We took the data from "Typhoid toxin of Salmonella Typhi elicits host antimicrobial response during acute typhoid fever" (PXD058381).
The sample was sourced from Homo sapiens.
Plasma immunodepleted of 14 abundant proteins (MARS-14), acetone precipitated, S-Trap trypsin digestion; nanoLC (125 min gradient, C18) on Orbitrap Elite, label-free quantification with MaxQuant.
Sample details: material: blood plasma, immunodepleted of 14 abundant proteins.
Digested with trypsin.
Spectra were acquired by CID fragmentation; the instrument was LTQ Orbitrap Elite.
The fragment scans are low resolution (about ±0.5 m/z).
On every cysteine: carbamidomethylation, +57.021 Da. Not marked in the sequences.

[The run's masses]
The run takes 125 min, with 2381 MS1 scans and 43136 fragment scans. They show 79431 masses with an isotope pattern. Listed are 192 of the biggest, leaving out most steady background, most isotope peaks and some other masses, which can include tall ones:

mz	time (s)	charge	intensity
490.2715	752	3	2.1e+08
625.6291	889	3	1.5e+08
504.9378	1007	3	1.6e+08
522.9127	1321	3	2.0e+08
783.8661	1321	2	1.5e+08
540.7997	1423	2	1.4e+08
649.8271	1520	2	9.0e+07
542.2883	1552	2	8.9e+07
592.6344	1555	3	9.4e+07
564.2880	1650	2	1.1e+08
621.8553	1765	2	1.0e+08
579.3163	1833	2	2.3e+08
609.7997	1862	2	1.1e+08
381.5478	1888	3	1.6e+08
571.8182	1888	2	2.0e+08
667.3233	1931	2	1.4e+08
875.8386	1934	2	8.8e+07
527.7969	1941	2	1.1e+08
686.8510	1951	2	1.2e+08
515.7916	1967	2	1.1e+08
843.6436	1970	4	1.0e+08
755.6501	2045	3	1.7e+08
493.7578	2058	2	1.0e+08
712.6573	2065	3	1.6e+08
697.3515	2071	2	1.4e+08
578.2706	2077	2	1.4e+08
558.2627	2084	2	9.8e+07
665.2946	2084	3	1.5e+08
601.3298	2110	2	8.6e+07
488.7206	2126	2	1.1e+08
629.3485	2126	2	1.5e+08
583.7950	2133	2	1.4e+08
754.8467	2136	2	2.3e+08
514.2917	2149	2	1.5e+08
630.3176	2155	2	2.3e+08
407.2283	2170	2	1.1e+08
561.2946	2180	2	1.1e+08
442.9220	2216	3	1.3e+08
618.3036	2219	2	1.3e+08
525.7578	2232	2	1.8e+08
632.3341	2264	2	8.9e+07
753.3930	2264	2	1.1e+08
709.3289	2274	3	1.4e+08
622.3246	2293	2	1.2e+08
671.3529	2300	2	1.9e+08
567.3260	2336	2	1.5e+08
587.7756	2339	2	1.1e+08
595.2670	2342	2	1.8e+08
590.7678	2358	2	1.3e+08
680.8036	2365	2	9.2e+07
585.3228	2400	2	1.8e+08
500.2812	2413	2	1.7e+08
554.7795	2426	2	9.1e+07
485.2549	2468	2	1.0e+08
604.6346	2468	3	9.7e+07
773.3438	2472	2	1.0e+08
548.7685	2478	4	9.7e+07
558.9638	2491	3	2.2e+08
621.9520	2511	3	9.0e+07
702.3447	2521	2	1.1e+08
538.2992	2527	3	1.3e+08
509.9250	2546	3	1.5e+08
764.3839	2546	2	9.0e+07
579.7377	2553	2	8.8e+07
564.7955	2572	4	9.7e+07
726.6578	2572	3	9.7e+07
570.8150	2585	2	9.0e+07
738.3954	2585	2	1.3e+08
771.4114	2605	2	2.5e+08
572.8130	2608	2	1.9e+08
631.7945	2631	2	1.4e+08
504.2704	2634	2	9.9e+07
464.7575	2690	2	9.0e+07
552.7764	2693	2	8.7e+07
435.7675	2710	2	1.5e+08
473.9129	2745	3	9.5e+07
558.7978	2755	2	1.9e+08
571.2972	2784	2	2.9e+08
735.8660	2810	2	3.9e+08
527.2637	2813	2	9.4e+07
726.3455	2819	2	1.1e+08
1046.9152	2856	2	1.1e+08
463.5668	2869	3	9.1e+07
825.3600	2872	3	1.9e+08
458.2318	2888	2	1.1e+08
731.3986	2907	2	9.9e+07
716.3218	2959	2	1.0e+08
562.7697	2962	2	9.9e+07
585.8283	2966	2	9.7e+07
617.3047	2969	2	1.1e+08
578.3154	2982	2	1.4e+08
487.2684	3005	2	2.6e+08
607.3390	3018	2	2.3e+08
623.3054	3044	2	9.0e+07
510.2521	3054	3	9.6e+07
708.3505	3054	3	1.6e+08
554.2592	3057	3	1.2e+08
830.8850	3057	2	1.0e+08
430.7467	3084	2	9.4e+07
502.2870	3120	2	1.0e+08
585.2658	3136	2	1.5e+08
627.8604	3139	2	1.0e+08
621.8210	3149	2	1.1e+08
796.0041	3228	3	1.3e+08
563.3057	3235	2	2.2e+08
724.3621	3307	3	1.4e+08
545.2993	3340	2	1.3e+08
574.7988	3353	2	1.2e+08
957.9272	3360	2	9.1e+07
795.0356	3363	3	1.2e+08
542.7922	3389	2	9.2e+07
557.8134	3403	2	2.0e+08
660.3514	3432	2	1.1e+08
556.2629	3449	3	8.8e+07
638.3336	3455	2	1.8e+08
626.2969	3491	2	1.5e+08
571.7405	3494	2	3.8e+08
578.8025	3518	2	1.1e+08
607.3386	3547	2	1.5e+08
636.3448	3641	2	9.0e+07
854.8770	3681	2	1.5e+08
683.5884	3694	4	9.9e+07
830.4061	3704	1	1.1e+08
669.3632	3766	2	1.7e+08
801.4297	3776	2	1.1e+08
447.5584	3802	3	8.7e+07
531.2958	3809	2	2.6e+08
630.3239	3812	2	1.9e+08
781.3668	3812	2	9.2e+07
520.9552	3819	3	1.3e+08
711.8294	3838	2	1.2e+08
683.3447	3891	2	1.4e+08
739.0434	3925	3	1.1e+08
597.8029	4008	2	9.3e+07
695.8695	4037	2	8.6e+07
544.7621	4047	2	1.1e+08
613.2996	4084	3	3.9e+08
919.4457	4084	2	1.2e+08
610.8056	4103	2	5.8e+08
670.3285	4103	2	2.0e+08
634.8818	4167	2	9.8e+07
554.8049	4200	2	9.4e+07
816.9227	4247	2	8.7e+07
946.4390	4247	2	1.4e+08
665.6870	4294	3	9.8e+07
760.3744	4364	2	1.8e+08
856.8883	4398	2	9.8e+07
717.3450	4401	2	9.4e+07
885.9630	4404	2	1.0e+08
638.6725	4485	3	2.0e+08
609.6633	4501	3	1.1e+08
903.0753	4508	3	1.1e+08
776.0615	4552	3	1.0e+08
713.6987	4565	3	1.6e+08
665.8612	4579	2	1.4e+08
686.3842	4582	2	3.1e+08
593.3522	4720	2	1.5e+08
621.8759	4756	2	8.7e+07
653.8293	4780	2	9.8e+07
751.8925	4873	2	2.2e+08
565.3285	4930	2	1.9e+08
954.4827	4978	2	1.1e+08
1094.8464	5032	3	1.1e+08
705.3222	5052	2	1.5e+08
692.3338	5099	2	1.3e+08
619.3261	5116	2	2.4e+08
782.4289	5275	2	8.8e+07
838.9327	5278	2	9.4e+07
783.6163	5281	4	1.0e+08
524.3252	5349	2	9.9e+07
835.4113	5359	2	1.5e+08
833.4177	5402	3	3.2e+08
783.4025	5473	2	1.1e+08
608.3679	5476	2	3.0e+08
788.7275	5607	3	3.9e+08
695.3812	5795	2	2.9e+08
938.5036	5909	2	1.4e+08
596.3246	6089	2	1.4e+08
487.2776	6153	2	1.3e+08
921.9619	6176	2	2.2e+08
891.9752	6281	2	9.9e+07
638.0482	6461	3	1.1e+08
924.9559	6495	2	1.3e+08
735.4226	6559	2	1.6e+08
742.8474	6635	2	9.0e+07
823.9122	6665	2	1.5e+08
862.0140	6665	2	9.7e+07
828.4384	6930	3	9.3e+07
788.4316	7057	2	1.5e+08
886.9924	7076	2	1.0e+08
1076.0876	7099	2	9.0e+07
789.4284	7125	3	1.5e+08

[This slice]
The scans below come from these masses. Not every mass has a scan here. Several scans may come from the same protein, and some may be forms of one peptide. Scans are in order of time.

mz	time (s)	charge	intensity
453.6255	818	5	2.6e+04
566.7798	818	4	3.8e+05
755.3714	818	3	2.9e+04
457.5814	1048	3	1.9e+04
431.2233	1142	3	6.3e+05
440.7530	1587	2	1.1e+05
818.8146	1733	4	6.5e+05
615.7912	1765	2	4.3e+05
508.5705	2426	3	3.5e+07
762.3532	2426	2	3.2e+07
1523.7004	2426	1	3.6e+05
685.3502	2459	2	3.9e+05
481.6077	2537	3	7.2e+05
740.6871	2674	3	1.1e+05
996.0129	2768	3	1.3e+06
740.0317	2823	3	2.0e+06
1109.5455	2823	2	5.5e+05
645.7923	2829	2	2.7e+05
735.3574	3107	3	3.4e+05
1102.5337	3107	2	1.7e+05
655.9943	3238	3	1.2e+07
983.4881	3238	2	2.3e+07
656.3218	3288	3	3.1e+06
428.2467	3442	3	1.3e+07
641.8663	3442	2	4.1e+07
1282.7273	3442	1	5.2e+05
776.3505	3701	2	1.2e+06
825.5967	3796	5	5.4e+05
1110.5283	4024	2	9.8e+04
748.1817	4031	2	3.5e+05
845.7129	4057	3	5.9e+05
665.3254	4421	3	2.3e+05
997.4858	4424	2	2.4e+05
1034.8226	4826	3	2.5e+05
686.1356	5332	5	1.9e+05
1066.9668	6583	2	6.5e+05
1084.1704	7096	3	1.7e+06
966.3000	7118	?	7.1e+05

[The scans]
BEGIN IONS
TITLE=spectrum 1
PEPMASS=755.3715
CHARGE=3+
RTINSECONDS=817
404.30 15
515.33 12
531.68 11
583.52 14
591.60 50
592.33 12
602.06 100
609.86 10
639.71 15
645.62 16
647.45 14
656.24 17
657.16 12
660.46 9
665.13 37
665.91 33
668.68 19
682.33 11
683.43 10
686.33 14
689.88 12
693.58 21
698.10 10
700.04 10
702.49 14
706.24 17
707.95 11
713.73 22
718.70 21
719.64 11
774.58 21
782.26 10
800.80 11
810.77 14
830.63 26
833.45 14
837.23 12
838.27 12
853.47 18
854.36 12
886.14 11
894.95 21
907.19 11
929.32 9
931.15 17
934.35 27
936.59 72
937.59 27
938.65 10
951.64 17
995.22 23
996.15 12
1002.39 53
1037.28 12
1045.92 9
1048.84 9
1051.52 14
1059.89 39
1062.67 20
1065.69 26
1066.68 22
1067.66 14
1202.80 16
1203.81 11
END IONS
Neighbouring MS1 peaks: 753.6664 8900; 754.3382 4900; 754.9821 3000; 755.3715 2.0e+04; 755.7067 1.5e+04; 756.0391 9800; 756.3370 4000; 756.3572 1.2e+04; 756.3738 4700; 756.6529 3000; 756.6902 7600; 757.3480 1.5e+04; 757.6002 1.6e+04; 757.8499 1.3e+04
Top hit: CTTNKLSEKHEGSFIQGAEK
Certainty: almost certain
From: Complement component C6 (C6, P13671)
Peaks accounted for: 404.30 (y4) | 515.33 (y5-NH3) | 591.60 (b10-H2O++) | 602.06 (y11++) | 645.62 (y6) | 665.13 (b11++) | 693.58 (b12++) | 810.77 (b14++) | 830.63 (y15++) | 931.15 (b16++) | 936.59 (y9) | 937.59 (y9 iso1) | 951.64 (y17++) | 995.22 (b18++) | 1002.39 (y18++) | 1059.89 (b19++) | 1062.67 (b9) | 1065.69 (y10) | 1066.68 (y10 iso1) | 1202.80 (y11) | 1203.81 (y11 iso1)

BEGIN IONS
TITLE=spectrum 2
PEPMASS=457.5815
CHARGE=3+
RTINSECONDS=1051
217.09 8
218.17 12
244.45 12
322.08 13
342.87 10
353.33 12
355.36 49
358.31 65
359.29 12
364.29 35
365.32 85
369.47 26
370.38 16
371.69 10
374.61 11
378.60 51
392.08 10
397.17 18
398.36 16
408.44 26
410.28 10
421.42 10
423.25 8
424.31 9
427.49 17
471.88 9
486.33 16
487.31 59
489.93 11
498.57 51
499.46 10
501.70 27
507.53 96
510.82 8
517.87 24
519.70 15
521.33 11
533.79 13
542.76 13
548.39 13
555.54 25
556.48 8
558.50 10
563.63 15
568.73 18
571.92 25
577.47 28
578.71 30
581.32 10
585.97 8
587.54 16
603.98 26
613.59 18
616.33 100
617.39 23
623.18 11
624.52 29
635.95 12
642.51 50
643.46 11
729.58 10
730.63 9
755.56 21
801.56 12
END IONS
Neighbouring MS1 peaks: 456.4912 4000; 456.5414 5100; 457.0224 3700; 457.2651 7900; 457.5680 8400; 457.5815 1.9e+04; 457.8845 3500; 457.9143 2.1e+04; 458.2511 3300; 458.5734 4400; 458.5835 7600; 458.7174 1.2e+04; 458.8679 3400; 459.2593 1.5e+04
Top hit: no confident match

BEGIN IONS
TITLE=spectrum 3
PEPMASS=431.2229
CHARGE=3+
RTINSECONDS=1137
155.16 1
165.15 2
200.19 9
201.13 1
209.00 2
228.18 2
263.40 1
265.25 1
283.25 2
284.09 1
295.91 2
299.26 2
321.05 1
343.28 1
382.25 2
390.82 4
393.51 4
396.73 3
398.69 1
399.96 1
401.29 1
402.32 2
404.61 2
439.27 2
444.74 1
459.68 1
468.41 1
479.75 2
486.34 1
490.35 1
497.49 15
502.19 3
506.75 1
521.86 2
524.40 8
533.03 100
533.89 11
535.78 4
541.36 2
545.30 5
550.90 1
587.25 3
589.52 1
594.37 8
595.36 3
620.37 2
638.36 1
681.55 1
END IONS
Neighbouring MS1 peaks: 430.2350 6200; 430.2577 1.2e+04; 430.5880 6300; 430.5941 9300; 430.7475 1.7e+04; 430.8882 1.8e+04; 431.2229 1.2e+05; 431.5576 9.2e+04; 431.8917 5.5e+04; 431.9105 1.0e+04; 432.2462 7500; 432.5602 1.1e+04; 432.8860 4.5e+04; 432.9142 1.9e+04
Top hit: VQAVGGSCKVMR
Certainty: less likely
From: Cilia- and flagella-associated protein 46 (CFAP46, Q8IYW2), if the peptide is right
Peaks accounted for: 200.19 (a2) | 228.18 (b2) | 299.26 (b3) | 390.82 (y6++) | 497.49 (y9++) | 533.03 (y10++)

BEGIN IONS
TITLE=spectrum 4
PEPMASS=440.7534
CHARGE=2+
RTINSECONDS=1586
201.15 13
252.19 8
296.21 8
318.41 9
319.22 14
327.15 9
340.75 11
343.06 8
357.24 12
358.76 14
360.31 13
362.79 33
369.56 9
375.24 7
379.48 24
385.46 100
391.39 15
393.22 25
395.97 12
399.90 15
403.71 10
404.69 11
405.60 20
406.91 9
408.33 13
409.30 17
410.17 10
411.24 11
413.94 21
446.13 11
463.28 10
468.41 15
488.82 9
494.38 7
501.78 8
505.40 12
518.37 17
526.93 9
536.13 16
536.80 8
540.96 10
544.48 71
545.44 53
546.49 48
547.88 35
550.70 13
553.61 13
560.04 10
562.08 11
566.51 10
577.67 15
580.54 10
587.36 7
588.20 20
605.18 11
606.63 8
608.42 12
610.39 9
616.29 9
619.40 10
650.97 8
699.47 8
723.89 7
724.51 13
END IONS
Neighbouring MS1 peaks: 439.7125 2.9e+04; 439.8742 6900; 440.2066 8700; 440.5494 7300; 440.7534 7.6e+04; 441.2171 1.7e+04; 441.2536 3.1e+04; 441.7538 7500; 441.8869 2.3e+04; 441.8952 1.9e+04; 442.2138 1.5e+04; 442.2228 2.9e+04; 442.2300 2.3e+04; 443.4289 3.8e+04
Top hit: no reliable match

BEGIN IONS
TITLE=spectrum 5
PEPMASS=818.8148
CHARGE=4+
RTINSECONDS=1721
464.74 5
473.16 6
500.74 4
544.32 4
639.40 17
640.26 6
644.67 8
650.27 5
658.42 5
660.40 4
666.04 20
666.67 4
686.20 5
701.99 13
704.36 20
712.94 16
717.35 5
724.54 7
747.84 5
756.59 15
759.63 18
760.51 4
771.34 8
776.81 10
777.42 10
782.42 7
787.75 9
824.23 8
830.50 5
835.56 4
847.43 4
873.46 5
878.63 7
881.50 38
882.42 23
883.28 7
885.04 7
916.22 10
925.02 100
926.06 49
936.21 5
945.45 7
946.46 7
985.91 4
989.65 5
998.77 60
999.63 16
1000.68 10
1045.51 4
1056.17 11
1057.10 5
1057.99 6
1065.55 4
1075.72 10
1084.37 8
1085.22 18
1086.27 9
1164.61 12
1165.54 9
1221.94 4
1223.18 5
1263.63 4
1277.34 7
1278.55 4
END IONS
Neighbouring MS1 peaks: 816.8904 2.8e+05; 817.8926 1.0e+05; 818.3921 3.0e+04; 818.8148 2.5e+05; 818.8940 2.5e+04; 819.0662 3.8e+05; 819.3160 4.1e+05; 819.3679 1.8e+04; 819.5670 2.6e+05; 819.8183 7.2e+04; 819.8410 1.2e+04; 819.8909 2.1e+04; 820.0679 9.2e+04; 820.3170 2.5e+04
Top hit: LRCNGDNDCGDFSDEDDCESEPRPPCR
Certainty: almost certain
From: Complement component C9 (C9, P02748)
Peaks accounted for: 544.32 (b4) | 639.40 (b11++) | 666.04 (y16+++) | 701.99 (y11++) | 712.94 (b12++) | 756.59 (b13++) | 759.63 (y12++) | 776.81 (y19+++) | 782.42 (y6) | 824.23 (y13++) | 830.50 (b7) | 881.50 (y14++) | 925.02 (y15++) | 945.45 (b8) | 998.77 (y16++ or y8) | 1056.17 (y17++) | 1084.37 (y18++) | 1164.61 (y19++) | 1221.94 (y20++) | 1277.34 (b11)

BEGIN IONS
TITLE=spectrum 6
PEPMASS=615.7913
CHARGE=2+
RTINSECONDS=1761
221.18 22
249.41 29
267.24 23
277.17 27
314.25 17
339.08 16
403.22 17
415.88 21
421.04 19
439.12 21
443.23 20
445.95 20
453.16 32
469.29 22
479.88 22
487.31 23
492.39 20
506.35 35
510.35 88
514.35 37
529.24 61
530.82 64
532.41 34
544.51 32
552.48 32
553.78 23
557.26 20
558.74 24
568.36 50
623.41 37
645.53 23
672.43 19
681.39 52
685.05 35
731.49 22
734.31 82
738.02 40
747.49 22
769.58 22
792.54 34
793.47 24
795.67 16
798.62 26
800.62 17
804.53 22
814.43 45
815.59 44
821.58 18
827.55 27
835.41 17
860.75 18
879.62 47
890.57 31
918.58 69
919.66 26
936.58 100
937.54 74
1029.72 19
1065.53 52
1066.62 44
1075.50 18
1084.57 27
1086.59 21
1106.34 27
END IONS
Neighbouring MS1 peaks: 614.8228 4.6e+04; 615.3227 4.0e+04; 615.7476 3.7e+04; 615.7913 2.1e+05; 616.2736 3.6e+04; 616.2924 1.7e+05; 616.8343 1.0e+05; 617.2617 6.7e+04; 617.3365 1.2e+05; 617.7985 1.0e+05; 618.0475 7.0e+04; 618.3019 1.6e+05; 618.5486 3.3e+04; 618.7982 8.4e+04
Against scan 1, this peptide measures about 1033.52 Da lighter. Shared peaks include that scan's y6, y9 and y10.
Top hit: (+27.99)-HEGSFIQGAEK
Certainty: highly likely
From: Complement component C6 (C6, P13671)
Peaks accounted for: 267.24 (a2) | 277.17 (b2-H2O) | 439.12 (b4) | 532.41 (y5) | 568.36 (b5-H2O) | 645.53 (y6) | 681.39 (b6-H2O) | 792.54 (y7) | 827.55 (b7) | 879.62 (y8) | 936.58 (y9) | 937.54 (y9 iso1) | 1065.53 (y10) | 1066.62 (y10 iso1) | 1084.57 (b10)

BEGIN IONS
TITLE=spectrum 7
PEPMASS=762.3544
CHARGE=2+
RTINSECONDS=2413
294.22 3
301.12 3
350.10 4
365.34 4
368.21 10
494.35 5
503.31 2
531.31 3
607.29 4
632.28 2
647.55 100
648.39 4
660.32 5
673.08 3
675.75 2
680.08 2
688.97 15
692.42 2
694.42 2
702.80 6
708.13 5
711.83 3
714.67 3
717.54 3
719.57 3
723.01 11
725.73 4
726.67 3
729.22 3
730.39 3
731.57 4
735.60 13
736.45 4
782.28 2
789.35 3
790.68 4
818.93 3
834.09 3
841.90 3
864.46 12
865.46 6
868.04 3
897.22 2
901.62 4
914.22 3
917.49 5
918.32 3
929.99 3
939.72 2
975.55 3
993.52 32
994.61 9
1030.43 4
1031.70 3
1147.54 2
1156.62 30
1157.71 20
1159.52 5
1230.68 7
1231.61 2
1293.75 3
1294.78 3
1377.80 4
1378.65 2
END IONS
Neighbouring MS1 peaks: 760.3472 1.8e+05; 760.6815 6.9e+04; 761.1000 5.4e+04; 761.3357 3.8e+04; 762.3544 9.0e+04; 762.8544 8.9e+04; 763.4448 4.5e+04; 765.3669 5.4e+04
Top hit: TEHYEEQIEAFK
Certainty: almost certain
From: Complement component C9 (C9, P02748)
Peaks accounted for: 294.22 (y2) | 365.34 (y3) | 368.21 (b3) | 494.35 (y4) | 503.31 (a4) | 531.31 (b4) | 632.28 (a5) | 647.55 (y10++) | 660.32 (b5) | 717.54 (y6-H2O) | 735.60 (y6) | 736.45 (y6 iso1) | 789.35 (b6) | 864.46 (y7) | 865.46 (y7 iso1) | 917.49 (b7) | 918.32 (b7 iso1) | 975.55 (y8-H2O) | 993.52 (y8) | 994.61 (y8 iso1) | 1030.43 (b8) | 1156.62 (y9) | 1157.71 (y9 iso1) | 1159.52 (b9) | 1230.68 (b10) | 1231.61 (b10 iso1) | 1293.75 (y10) | 1377.80 (b11) | 1378.65 (b11 iso1)

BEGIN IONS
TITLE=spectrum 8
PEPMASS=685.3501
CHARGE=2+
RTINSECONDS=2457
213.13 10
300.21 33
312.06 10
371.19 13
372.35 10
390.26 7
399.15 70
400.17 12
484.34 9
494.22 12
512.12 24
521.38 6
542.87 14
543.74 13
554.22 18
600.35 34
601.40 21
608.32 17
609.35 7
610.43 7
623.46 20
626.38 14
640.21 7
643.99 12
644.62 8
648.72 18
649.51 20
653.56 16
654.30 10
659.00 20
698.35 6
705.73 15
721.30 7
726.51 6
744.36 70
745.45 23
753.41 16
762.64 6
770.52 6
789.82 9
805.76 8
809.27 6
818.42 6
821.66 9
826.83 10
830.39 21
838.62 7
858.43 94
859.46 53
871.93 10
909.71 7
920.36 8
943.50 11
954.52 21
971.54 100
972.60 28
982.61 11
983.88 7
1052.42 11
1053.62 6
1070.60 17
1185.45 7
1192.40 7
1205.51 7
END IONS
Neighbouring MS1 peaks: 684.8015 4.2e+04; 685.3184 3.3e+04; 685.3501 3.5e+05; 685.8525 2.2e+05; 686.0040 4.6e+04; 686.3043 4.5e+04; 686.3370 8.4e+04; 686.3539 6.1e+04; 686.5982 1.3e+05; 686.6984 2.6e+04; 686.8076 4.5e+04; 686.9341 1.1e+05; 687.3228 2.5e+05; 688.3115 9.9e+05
Top hit: SPDVINGSPIS(+27.99)QK
Certainty: highly likely
From: Complement factor H (CFH, P08603)
Peaks accounted for: 300.21 (b3) | 371.19 (a4) | 390.26 (y3) | 399.15 (b4) | 400.17 (b4 iso1) | 484.34 (a5) | 494.22 (b5-H2O) | 600.35 (y5) | 608.32 (b6-H2O) | 626.38 (b6) | 726.51 (y7-H2O) | 744.36 (y7) | 745.45 (y7 iso1) | 753.41 (b8-NH3) | 770.52 (b8) | 858.43 (y8) | 859.46 (y8 iso1) | 954.52 (y9-NH3) | 971.54 (y9) | 972.60 (y9 iso1) | 1070.60 (y10) | 1205.51 (b12-H2O)

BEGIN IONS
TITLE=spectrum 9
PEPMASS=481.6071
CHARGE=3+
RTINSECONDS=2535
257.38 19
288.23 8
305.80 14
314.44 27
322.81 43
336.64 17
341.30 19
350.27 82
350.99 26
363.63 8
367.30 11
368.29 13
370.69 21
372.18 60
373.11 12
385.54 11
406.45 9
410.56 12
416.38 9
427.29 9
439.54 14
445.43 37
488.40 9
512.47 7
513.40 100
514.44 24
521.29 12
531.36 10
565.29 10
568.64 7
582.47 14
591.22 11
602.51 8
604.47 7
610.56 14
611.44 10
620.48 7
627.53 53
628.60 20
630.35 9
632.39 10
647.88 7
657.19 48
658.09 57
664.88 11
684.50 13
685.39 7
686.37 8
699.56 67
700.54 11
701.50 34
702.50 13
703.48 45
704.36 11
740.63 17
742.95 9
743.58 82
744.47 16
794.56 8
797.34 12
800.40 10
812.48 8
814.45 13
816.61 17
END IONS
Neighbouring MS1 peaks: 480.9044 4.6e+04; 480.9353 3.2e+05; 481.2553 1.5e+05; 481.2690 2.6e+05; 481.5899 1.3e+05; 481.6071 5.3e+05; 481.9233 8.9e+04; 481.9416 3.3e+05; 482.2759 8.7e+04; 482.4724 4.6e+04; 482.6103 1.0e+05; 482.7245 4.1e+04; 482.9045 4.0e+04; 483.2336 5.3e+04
Top hit: KGEW(+31.99)VALNPLRK
Certainty: highly likely
From: Complement factor H (CFH, P08603)
Peaks accounted for: 314.44 (y5++) | 406.45 (y7++) | 416.38 (y3) | 513.40 (y4) | 604.47 (a5) | 620.48 (y10-H2O++) | 627.53 (y5) | 628.60 (y5 iso1) | 632.39 (b5) | 658.09 (y11++) | 686.37 (b6-NH3) | 703.48 (b6) | 704.36 (b6 iso1) | 740.63 (y6) | 794.56 (y7-NH3) | 816.61 (b7)

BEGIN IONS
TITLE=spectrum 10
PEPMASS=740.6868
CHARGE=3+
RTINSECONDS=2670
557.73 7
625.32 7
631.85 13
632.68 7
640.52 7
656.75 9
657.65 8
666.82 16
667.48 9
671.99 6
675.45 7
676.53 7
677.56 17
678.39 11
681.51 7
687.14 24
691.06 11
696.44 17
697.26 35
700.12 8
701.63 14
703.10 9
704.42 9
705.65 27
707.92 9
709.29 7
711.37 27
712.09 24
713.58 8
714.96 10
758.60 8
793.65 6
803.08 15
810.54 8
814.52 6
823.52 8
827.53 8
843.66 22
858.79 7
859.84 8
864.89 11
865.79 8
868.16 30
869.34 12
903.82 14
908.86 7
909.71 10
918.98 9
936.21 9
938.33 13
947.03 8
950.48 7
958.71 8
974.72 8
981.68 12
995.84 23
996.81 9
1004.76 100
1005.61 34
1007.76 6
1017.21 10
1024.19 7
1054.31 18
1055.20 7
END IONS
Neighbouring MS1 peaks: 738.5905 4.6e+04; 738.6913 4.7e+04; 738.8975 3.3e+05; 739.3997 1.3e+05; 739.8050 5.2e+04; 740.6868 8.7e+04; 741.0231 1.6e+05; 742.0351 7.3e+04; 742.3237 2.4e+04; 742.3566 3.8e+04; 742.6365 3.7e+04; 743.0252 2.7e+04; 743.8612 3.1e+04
Top hit: IVS(+27.99)SAMEPDREYHFGQAVR
Certainty: more likely than not
Also possible: IVSS(+27.99)AMEPDREYHFGQAVR, less likely; (+27.99)-IVSSAMEPDREYHFGQAVR, less likely
Same sequence; the site is what is uncertain.
From: Complement factor H (CFH, P08603)
Fragments explained for the first candidate: 557.73 (b10++) | 631.85 (y10++ or y16+++) | 677.56 (y6) | 814.52 (y7) | 868.16 (y14++) | 903.82 (y15++) | 947.03 (y16++) | 1004.76 (y17++) | 1054.31 (y18++)

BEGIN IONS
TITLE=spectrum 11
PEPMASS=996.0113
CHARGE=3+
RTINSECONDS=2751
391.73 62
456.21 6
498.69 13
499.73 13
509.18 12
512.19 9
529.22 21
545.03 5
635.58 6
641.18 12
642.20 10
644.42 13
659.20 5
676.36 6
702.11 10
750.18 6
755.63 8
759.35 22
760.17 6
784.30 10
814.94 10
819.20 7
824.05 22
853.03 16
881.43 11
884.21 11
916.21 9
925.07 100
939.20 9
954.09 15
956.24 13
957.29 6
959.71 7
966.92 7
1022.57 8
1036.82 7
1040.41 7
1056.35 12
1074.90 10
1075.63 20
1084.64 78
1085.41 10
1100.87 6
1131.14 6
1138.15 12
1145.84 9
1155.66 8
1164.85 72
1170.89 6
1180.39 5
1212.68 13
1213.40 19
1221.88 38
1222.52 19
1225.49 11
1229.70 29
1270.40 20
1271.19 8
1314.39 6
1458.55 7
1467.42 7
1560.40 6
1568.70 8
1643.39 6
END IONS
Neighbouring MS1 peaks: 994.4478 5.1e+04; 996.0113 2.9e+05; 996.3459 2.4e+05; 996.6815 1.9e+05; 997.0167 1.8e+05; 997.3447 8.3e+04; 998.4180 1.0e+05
Compared with scan 5, this peptide measures about 286.22 Da lighter. The peaks in common include scan 5's y12++, y13++, y14++, y15++, y17++, y18++, y19++ and y20++. Moved by the same mass: that scan's b8 to 659.20 (b6 here).
Top hit: CNGDN(-17.03)DCGDFSDEDDCESEPRPPCR
Certainty: more likely than not
Also possible: CN(-17.03)GDNDCGDFSDEDDCESEPRPPCR, less likely
Same sequence; the site is what is uncertain.
From: Complement component C9 (C9, P02748), if the peptide is right
Fragments explained for the first candidate: 391.73 (y6++) | 456.21 (y7++) | 512.19 (y4-NH3) | 529.22 (y4) | 641.18 (b6-H2O) | 644.42 (y10++) | 659.20 (b6) | 702.11 (y11++) | 759.35 (y12++) | 814.94 (y13-H2O++ or y20+++) | 819.20 (b7) | 824.05 (y13++) | 881.43 (y14++) | 925.07 (y15++) | 1056.35 (y17++) | 1075.63 (y18-H2O++) | 1084.64 (y18++) | 1138.15 (b10) | 1155.66 (y19-H2O++) | 1164.85 (y19++) | 1221.88 (y20++) | 1225.49 (b11) | 1229.70 (b21++) | 1270.40 (y21++ or y10-NH3)

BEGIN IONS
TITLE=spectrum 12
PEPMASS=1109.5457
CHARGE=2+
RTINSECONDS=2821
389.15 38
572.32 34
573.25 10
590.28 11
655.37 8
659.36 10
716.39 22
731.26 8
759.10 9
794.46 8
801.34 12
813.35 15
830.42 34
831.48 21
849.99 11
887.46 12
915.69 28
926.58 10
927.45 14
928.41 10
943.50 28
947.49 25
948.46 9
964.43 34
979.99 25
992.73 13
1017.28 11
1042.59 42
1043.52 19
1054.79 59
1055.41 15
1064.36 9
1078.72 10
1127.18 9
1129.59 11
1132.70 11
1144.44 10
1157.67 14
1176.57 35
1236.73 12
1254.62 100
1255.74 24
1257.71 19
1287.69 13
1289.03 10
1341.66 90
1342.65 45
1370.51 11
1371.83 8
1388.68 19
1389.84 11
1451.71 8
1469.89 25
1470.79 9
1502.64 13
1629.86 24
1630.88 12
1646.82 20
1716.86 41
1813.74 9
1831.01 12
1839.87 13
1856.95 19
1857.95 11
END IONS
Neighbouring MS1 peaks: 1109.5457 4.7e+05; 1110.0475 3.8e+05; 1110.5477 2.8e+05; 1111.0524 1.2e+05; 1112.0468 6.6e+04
Top hit: CVEISCKSPDVINGSPISQK
Certainty: almost certain
From: Complement factor H (CFH, P08603)
Peaks accounted for: 389.15 (b3) | 572.32 (y5) | 573.25 (y5 iso1) | 659.36 (y6) | 716.39 (y7) | 731.26 (b6-H2O) | 813.35 (y8-NH3) | 830.42 (y8) | 831.48 (y8 iso1) | 915.69 (y17++) | 926.58 (y9-NH3) | 943.50 (y9) | 947.49 (b8-NH3) | 948.46 (b8-NH3 iso1) | 964.43 (b8) | 979.99 (y18++) | 1042.59 (y10) | 1157.67 (y11) | 1176.57 (b10) | 1254.62 (y12) | 1255.74 (y12 iso1) | 1341.66 (y13) | 1342.65 (y13 iso1) | 1388.68 (b12) | 1389.84 (b12 iso1) | 1469.89 (y14) | 1470.79 (y14 iso1) | 1502.64 (b13) | 1629.86 (y15) | 1630.88 (y15 iso1) | 1646.82 (b15) | 1716.86 (y16) | 1839.87 (b17-NH3) | 1856.95 (b17) | 1857.95 (b17 iso1)

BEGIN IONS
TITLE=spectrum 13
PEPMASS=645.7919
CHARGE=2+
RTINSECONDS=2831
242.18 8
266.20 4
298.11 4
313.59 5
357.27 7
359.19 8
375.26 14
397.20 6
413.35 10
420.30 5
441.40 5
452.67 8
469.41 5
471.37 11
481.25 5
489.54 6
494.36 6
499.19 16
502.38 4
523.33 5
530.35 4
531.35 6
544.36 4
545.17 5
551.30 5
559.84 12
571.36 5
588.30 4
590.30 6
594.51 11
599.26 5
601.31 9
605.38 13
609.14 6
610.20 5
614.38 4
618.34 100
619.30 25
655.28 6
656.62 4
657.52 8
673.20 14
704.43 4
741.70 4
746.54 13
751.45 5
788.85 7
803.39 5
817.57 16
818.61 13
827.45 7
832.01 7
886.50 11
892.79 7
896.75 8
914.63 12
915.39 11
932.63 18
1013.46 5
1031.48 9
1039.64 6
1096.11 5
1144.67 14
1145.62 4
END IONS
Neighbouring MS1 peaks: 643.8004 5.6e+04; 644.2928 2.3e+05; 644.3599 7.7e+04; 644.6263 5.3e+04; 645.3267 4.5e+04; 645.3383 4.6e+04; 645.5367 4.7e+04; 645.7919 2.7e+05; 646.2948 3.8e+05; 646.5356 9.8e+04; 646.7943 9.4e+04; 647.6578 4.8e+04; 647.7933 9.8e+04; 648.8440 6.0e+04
Top hit: DGWS(+27.99)AQPTCIK
Certainty: highly likely
From: Complement factor H (CFH, P08603)
Peaks accounted for: 359.19 (b3) | 420.30 (y3) | 545.17 (b5) | 559.84 (y9++) | 601.31 (y5-NH3) | 618.34 (y5) | 619.30 (y5 iso1) | 655.28 (b6-H2O) | 673.20 (b6) | 746.54 (y6) | 817.57 (y7) | 914.63 (y8-H2O) | 932.63 (y8) | 1013.46 (b9-H2O) | 1031.48 (b9) | 1144.67 (b10) | 1145.62 (b10 iso1)

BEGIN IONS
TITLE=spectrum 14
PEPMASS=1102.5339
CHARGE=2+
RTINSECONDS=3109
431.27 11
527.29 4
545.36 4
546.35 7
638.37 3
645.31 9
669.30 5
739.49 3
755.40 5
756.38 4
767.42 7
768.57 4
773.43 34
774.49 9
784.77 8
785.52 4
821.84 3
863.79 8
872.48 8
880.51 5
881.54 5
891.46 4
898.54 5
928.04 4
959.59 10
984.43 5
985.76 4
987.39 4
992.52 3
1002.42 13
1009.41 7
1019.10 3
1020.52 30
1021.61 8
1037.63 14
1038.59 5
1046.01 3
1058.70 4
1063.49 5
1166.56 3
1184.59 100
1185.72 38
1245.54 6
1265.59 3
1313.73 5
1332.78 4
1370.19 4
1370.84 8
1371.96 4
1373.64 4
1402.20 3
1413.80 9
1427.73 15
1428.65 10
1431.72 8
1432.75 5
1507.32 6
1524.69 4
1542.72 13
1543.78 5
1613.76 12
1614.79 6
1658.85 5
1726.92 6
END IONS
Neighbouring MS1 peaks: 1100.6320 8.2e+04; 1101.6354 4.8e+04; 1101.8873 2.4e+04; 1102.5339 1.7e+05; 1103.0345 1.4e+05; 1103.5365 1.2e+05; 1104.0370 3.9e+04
Top hit: VSYQLADGGEPQSVQVDGQAR
Certainty: almost certain
From: Tenascin-X (TNXB, P22105)
Peaks accounted for: 431.27 (y4) | 546.35 (y5) | 645.31 (y6 or b6-NH3) | 755.40 (y7-H2O) | 773.43 (y7) | 774.49 (y7 iso1) | 863.79 (y17++) | 872.48 (y8) | 891.46 (b9) | 928.04 (y18++) | 959.59 (y9) | 992.52 (a10) | 1002.42 (b10-H2O) | 1020.52 (b10) | 1021.61 (b10 iso1) | 1166.56 (y11-H2O) | 1184.59 (y11) | 1185.72 (y11 iso1) | 1245.54 (b12) | 1313.73 (y12) | 1332.78 (b13) | 1370.84 (y13) | 1371.96 (y13 iso1) | 1413.80 (b14-H2O) | 1427.73 (y14) | 1428.65 (y14 iso1) | 1431.72 (b14) | 1432.75 (b14 iso1) | 1524.69 (y15-H2O) | 1542.72 (y15) | 1543.78 (y15 iso1) | 1613.76 (y16) | 1614.79 (y16 iso1) | 1658.85 (b16) | 1726.92 (y17)

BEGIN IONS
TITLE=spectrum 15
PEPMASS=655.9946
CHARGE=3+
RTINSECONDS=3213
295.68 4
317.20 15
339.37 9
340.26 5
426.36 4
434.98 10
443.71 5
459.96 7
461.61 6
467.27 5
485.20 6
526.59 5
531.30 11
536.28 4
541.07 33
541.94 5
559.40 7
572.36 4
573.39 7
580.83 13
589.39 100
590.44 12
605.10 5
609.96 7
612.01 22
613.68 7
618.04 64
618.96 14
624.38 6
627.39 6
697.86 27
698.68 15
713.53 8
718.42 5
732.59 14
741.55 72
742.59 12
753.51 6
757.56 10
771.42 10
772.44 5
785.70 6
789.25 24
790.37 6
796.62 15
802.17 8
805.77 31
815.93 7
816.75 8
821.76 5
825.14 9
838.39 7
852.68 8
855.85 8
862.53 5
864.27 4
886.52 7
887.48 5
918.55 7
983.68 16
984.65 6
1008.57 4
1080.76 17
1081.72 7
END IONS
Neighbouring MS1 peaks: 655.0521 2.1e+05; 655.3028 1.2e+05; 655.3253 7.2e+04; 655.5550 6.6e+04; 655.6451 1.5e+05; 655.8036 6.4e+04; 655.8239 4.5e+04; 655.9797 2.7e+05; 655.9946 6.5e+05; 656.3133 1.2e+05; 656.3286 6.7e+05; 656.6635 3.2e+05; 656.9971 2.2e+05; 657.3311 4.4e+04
Top hit: EQVQSCGPPPELLNGNVK
Certainty: almost certain
From: Complement factor H (CFH, P08603)
Peaks accounted for: 339.37 (b3-H2O) | 531.30 (y5) | 541.07 (y10++ or b10++) | 572.36 (b5) | 589.39 (y11++) | 618.04 (y12++) | 697.86 (y13++) | 732.59 (b6 or y14-H2O++) | 741.55 (y14++) | 757.56 (y7) | 771.42 (b7-H2O) | 789.25 (b7) | 790.37 (b7 iso1) | 796.62 (y15-H2O++) | 805.77 (y15++) | 983.68 (y9 or b9) | 1080.76 (y10) | 1081.72 (y10 iso1)

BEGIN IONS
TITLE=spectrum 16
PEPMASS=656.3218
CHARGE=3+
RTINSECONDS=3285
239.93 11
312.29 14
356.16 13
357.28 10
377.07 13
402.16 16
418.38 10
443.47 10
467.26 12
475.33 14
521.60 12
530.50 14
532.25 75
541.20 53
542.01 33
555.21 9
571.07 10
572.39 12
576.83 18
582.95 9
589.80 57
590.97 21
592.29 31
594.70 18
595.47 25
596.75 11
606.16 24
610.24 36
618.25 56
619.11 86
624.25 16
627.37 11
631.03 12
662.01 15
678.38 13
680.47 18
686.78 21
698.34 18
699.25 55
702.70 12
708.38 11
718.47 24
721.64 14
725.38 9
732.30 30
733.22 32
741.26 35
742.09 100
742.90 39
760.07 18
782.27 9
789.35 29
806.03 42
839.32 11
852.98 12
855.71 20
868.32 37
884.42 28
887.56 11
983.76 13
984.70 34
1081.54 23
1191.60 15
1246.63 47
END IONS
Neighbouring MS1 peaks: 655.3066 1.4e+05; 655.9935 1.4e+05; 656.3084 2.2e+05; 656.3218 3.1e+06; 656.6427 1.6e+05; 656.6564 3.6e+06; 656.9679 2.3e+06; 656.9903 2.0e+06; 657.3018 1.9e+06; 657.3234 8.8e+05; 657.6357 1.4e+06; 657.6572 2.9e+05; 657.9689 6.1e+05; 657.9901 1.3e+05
Compared with scan 15, this peptide measures about 0.98 Da heavier. Shared peaks include scan 15's b5, b7, y11++, y12++, y13++ and y15++.
Top hit: EQVQSCGPPPELLN(+0.98)GNVK
Certainty: more likely than not
Also possible: EQVQSCGPPPELLNGN(+0.98)VK, less likely
Same sequence; the site is what is uncertain.
From: Complement factor H (CFH, P08603)
Fragments explained for the first candidate: 467.26 (b4-H2O) | 532.25 (y5) | 541.20 (y10++ or b10++) | 555.21 (b5-NH3) | 572.39 (b5) | 589.80 (y11++) | 618.25 (y12++) | 627.37 (y6-H2O) | 662.01 (b12++) | 698.34 (y13++) | 718.47 (b13++) | 732.30 (b6) | 742.09 (y14++) | 789.35 (b7) | 806.03 (y15++) | 855.71 (y16++) | 868.32 (b8-H2O) | 887.56 (y8) | 984.70 (y9) | 1081.54 (y10)

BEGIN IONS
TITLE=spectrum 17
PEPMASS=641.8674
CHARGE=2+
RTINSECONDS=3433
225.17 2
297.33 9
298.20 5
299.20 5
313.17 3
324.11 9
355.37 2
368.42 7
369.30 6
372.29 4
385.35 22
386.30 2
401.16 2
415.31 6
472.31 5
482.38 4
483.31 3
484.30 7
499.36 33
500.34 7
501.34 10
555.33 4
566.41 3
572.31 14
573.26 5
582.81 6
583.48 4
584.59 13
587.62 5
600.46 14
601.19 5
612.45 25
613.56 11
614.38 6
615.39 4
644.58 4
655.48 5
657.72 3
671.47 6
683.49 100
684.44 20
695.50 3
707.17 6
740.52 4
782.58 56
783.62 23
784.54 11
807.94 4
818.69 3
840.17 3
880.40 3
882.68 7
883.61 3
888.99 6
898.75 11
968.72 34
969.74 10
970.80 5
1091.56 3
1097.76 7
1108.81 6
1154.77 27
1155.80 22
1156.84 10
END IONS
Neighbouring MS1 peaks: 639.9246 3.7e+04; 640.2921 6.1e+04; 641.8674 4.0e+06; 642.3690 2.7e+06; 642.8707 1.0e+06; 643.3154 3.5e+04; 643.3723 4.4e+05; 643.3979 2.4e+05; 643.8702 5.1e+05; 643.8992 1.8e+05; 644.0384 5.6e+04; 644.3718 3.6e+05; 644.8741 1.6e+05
Top hit: KGEWVALNPLR
Certainty: almost certain
From: Complement factor H (CFH, P08603)
Peaks accounted for: 297.33 (b3-H2O) | 385.35 (y3) | 386.30 (y3 iso1) | 482.38 (y4-NH3) | 484.30 (b4-NH3) | 499.36 (y4) | 500.34 (y4 iso1) | 501.34 (b4) | 600.46 (b5) | 612.45 (y5) | 613.56 (y5 iso1) | 671.47 (b6) | 683.49 (y6) | 684.44 (y6 iso1) | 782.58 (y7) | 783.62 (y7 iso1) | 784.54 (b7) | 898.75 (b8) | 968.72 (y8) | 969.74 (y8 iso1) | 1097.76 (y9) | 1108.81 (b10) | 1154.77 (y10) | 1155.80 (y10 iso1)

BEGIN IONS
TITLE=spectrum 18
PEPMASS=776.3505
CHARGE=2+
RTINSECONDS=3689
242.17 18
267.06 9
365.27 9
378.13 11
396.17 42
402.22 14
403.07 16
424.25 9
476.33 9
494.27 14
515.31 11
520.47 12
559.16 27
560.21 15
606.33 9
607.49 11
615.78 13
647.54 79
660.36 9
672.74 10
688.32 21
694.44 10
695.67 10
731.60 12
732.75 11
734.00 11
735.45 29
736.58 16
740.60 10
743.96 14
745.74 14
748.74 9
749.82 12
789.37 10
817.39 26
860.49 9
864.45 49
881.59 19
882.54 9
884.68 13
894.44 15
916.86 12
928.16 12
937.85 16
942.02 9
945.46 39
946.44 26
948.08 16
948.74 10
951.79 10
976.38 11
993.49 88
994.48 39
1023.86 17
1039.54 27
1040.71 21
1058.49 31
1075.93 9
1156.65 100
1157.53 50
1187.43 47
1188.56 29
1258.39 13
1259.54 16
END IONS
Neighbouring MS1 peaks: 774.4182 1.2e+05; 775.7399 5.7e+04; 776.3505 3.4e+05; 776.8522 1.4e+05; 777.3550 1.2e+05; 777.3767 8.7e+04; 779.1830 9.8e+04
Relative to scan 7, the neutral mass is about 27.99 Da heavier. Shared peaks include scan 7's y3, y4, y6, y7, y8, y9 and y10++. Moved by the same mass: scan 7's b3 to 396.17, b4 to 559.16, b5 to 688.32, b6 to 817.39, b7 to 945.46.
Top hit: (+27.99)-TEHYEEQIEAFK
Certainty: more likely than not
Also possible: T(+27.99)EHYEEQIEAFK, less likely
Same sequence; the site is what is uncertain.
From: Complement component C9 (C9, P02748)
Fragments explained for the first candidate: 365.27 (y3) | 378.13 (b3-H2O) | 396.17 (b3) | 476.33 (y4-H2O) | 494.27 (y4) | 559.16 (b4) | 607.49 (y5) | 647.54 (y10++) | 660.36 (a5) | 688.32 (b5) | 735.45 (y6) | 736.58 (y6 iso1) | 789.37 (a6) | 817.39 (b6) | 864.45 (y7) | 945.46 (b7) | 946.44 (b7 iso1) | 993.49 (y8) | 994.48 (y8 iso1) | 1058.49 (b8) | 1156.65 (y9) | 1157.53 (y9 iso1) | 1187.43 (b9) | 1188.56 (b9 iso1)

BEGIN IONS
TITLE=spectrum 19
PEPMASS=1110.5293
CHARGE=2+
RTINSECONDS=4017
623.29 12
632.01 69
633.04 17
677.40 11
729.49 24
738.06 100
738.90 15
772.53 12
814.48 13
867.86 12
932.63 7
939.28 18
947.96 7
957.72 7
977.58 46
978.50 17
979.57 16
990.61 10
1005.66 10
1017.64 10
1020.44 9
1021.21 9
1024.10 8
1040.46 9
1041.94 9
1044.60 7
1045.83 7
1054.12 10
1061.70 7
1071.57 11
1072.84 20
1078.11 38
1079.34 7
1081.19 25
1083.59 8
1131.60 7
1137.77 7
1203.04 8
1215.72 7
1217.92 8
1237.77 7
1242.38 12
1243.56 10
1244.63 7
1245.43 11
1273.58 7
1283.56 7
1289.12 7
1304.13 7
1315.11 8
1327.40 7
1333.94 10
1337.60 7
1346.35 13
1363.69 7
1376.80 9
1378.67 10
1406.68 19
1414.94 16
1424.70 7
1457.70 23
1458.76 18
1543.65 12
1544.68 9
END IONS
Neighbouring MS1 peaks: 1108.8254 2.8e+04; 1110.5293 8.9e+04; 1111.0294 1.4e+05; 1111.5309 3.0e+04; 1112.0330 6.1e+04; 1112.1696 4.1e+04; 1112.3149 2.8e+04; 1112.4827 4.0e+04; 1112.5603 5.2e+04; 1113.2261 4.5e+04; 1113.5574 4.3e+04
Top hit: (+27.99)-IVSSAMEPDREYHFGQAVR
Certainty: less likely
From: Complement factor H (CFH, P08603), if the peptide is right
Peaks accounted for: 632.01 (y10++) | 677.40 (y6) | 738.06 (y12++) | 772.53 (b13++) | 814.48 (y7) | 867.86 (y14++) | 977.58 (y8) | 978.50 (y8 iso1) | 990.61 (y17++) | 1378.67 (a12) | 1406.68 (b12) | 1457.70 (y12-NH3) | 1458.76 (y12-NH3 iso1) | 1543.65 (b13) | 1544.68 (b13 iso1)

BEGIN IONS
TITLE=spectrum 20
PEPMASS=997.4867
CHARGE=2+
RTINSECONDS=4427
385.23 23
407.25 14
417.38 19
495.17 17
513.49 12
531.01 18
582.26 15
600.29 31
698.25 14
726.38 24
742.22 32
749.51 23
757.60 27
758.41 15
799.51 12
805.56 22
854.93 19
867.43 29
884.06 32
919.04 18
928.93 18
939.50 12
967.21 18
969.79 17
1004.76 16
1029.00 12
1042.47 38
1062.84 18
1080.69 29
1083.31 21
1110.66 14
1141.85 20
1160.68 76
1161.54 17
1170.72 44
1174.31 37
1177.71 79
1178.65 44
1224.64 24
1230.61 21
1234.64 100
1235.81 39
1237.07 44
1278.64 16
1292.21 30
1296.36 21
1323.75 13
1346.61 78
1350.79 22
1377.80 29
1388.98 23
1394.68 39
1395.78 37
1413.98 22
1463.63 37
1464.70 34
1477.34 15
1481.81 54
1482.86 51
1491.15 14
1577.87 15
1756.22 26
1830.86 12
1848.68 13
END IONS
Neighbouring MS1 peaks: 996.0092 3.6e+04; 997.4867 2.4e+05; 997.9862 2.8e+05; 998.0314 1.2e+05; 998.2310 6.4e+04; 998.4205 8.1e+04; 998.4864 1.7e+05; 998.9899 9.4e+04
Against scan 15, the neutral mass is about 28.00 Da heavier. The peaks in common include that scan's y7, y10, y13++ and y15++. Moved by the same mass: that scan's b5 to 600.29.
Top hit: (+27.99)-EQVQSCGPPPELLNGNVK
Certainty: highly likely
From: Complement factor H (CFH, P08603)
Peaks accounted for: 385.23 (b3) | 417.38 (y4) | 495.17 (b4-H2O) | 513.49 (b4 or y5-H2O) | 582.26 (b5-H2O) | 600.29 (b5) | 698.25 (y13++) | 742.22 (b6-H2O) | 757.60 (y7) | 758.41 (y7 iso1) | 799.51 (b7-H2O) | 805.56 (y15++) | 854.93 (y16++) | 919.04 (y17++) | 1080.69 (y10) | 1177.71 (y11) | 1178.65 (y11 iso1) | 1234.64 (y12) | 1235.81 (y12 iso1) | 1350.79 (b12) | 1377.80 (y13-NH3) | 1394.68 (y13) | 1395.78 (y13 iso1) | 1463.63 (b13) | 1464.70 (b13 iso1) | 1481.81 (y14) | 1482.86 (y14 iso1) | 1577.87 (b14) | 1830.86 (b17-NH3)

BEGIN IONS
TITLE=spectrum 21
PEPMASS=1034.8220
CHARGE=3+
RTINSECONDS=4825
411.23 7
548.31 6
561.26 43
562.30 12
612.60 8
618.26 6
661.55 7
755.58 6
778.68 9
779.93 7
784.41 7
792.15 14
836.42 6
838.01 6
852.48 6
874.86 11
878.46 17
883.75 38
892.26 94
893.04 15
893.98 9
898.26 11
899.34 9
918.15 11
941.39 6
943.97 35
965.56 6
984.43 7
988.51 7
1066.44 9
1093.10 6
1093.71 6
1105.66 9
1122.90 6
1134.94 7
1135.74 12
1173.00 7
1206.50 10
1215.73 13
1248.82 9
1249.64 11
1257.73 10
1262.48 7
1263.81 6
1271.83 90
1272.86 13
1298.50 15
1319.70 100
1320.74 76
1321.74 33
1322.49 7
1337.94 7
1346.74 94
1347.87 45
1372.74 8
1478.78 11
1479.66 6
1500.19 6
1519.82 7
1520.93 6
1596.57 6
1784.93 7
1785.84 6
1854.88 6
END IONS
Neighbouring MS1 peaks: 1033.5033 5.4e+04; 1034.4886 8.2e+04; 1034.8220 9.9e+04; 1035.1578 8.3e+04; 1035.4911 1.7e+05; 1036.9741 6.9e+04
Top hit: none found

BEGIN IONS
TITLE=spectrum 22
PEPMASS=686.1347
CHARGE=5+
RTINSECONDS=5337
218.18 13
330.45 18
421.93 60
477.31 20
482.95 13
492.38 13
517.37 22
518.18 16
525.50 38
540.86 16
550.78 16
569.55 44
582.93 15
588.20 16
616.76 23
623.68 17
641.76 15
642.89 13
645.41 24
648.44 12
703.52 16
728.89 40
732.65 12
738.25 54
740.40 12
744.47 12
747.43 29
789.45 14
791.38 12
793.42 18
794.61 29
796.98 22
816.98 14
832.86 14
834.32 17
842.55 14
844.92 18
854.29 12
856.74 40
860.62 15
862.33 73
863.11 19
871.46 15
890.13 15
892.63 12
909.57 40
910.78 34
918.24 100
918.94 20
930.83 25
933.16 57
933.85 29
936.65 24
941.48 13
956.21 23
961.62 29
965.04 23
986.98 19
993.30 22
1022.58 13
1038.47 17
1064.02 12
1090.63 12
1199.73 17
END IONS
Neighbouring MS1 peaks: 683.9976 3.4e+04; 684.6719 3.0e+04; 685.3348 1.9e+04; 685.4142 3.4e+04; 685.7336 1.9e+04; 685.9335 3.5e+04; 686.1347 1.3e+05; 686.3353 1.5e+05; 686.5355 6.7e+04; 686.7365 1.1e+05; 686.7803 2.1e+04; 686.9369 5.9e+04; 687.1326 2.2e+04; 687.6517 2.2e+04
Top hit: FSCKPGFTIVGPNSVQCYHFGLSPDLPICK with an M+1 precursor
Certainty: more likely than not
Also possible: FSCKPGFTIVGPN(+0.98)SVQCYHFGLSPDLPICK, less likely
A deamidated peptide is hard to tell from a heavier isotope of the unmodified one.
From: Complement factor H (CFH, P08603), if the peptide is right
Fragments explained for the first candidate: 421.93 (y7++) | 517.37 (y4) | 569.55 (b10++) | 703.52 (b13++) | 842.55 (y7) | 860.62 (b16++) | 862.33 (b23+++) | 918.24 (y15++) | 933.16 (b25+++) | 1038.47 (b9) | 1090.63 (b19++)

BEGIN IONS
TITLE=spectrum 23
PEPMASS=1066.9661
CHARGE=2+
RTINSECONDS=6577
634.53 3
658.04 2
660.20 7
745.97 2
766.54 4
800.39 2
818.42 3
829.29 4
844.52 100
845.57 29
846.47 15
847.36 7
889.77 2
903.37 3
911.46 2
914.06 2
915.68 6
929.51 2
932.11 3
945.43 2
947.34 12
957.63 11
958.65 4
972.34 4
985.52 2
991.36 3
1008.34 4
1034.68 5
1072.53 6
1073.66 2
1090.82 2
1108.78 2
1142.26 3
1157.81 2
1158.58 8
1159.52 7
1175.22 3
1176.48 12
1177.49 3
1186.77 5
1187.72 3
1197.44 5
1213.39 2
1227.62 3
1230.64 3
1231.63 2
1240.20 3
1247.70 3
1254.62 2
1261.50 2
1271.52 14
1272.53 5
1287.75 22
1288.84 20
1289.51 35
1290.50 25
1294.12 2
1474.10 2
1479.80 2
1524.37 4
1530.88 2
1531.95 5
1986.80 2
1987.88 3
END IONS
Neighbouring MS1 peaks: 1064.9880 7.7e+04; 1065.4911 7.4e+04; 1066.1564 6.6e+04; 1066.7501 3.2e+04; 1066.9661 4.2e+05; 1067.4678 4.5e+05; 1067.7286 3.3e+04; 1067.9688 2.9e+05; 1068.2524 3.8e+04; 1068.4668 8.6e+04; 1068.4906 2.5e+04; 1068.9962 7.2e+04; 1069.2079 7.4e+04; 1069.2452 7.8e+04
Top hit: ECD(-18.01)TDGWTNDIPICEVVK
Certainty: less likely
Also possible: ECDTD(-18.01)GWTNDIPICEVVK, less likely; ECDT(-18.01)DGWTNDIPICEVVK, less likely; E(-18.01)CDTDGWTNDIPICEVVK, less likely
Same sequence; the site is what is uncertain.
From: Complement factor H (CFH, P08603)
Fragments explained for the first candidate: 634.53 (y5) | 660.20 (b6) | 818.42 (a7) | 829.29 (b7-NH3) | 844.52 (y7) | 845.57 (y7 iso1) | 929.51 (b8-H2O) | 947.34 (b8) | 957.63 (y8) | 958.65 (y8 iso1) | 1158.58 (b10-H2O) | 1176.48 (b10) | 1177.49 (b10 iso1) | 1186.77 (y10) | 1187.72 (y10 iso1) | 1261.50 (a11) | 1271.52 (b11-H2O) | 1287.75 (y11) | 1288.84 (y11 iso1) | 1289.51 (b11) | 1290.50 (b11 iso1) | 1530.88 (y13) | 1986.80 (b17) | 1987.88 (b17 iso1)

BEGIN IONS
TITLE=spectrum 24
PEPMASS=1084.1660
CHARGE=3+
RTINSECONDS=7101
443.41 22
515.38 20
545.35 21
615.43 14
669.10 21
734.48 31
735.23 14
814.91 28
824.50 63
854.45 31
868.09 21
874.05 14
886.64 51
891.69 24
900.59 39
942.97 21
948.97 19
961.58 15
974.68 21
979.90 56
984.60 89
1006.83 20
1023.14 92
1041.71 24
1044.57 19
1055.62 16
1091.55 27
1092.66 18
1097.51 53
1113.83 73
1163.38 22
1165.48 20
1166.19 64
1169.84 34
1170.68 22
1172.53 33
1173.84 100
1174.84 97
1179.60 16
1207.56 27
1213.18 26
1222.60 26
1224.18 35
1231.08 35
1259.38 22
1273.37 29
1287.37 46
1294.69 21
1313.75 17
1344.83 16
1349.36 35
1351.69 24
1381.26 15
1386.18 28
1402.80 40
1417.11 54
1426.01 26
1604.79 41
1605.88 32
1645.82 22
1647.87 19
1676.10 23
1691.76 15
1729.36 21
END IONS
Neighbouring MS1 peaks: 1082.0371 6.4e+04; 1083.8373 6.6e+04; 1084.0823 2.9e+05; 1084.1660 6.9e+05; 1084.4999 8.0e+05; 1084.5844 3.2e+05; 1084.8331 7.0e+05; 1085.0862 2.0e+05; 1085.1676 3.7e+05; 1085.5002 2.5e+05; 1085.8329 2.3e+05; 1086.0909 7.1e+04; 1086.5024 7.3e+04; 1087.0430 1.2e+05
Top hit: TAGYGINILGMDPLSTPFDNEFYN(+0.98)GLCNR
Certainty: highly likely
Also possible: TAGYGINILGMDPLSTPFDNEFYNGLCN(+0.98)R, less likely
Same sequence; the site is what is uncertain.
From: Complement component C9 (C9, P02748)
Fragments explained for the first candidate: 545.35 (b6-H2O or y4-NH3) | 734.48 (y6) | 886.64 (b9-NH3) | 974.68 (y16++) | 1023.14 (y17++) | 1044.57 (y8) | 1091.55 (b11) | 1092.66 (b11 iso1) | 1173.84 (y9) | 1231.08 (y21++) | 1259.38 (b23++) | 1344.83 (y23++) | 1402.80 (y11) | 1417.11 (b14) | 1604.79 (b16) | 1605.88 (b16 iso1)

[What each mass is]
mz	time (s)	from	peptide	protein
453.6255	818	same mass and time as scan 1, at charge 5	CTTNKLSEKHEGSFIQGAEK	C6
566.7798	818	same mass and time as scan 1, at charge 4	CTTNKLSEKHEGSFIQGAEK	C6
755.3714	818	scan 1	CTTNKLSEKHEGSFIQGAEK	C6
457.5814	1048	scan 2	unknown	-
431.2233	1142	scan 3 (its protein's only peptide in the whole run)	VQAVGGSCKVMR (only a guess)	CFAP46, if the peptide is right (rests on one peptide)
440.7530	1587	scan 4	unknown	-
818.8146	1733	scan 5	LRCNGDNDCGDFSDEDDCESEPRPPCR	C9
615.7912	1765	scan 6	(+27.99)-HEGSFIQGAEK	C6
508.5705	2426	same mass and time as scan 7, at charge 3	TEHYEEQIEAFK	C9
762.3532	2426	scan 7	TEHYEEQIEAFK	C9
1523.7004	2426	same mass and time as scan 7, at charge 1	TEHYEEQIEAFK	C9
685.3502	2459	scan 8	SPDVINGSPIS(+27.99)QK	CFH
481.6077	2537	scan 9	KGEW(+31.99)VALNPLRK	CFH
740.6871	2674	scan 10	IVS(+27.99)SAMEPDREYHFGQAVR (site uncertain)	CFH
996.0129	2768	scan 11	CNGDN(-17.03)DCGDFSDEDDCESEPRPPCR (uncertain)	C9, if the peptide is right
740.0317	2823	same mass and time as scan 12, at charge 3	CVEISCKSPDVINGSPISQK	CFH
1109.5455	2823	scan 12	CVEISCKSPDVINGSPISQK	CFH
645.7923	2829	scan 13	DGWS(+27.99)AQPTCIK	CFH
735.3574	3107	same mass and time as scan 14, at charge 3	VSYQLADGGEPQSVQVDGQAR	TNXB
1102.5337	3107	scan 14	VSYQLADGGEPQSVQVDGQAR	TNXB
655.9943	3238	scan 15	EQVQSCGPPPELLNGNVK	CFH
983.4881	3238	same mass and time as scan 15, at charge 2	EQVQSCGPPPELLNGNVK	CFH
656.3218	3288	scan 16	EQVQSCGPPPELLN(+0.98)GNVK (site uncertain)	CFH
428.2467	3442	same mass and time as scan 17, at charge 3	KGEWVALNPLR	CFH
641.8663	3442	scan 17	KGEWVALNPLR	CFH
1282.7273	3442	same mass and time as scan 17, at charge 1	KGEWVALNPLR	CFH
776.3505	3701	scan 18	(+27.99)-TEHYEEQIEAFK (site uncertain)	C9
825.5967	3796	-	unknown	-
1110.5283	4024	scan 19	(+27.99)-IVSSAMEPDREYHFGQAVR (only a guess)	CFH, if the peptide is right
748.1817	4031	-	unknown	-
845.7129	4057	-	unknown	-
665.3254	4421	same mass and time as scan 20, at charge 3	(+27.99)-EQVQSCGPPPELLNGNVK	CFH
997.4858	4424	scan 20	(+27.99)-EQVQSCGPPPELLNGNVK	CFH
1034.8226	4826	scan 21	unknown	-
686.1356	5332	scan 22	FSCKPGFTIVGPNSVQCYHFGLSPDLPICK with an M+1 precursor (uncertain)	CFH, if the peptide is right
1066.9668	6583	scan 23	ECD(-18.01)TDGWTNDIPICEVVK (site uncertain)	CFH
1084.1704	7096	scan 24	TAGYGINILGMDPLSTPFDNEFYN(+0.98)GLCNR (site uncertain)	C9
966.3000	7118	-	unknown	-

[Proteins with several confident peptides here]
- Scans 1 and 6: 2 peptides of Complement component C6 (C6, P13671). These scans cover residues 420-439 of its 934 residues.
- Scans 5, 7, 18 and 24: 3 peptides of Complement component C9 (C9, P02748). These scans cover residues 117-143, 155-183 and 214-225 of its 559 residues. Scan 11 may belong here too.
- Scans 8, 9, 10, 12, 13, 15, 16, 17, 20 and 23: 8 peptides of Complement factor H (CFH, P08603). These scans cover residues 68-79, 128-145, 157-175, 205-224, 497-507 and 625-642 of its 1231 residues. Scans 19 and 22 may belong here too.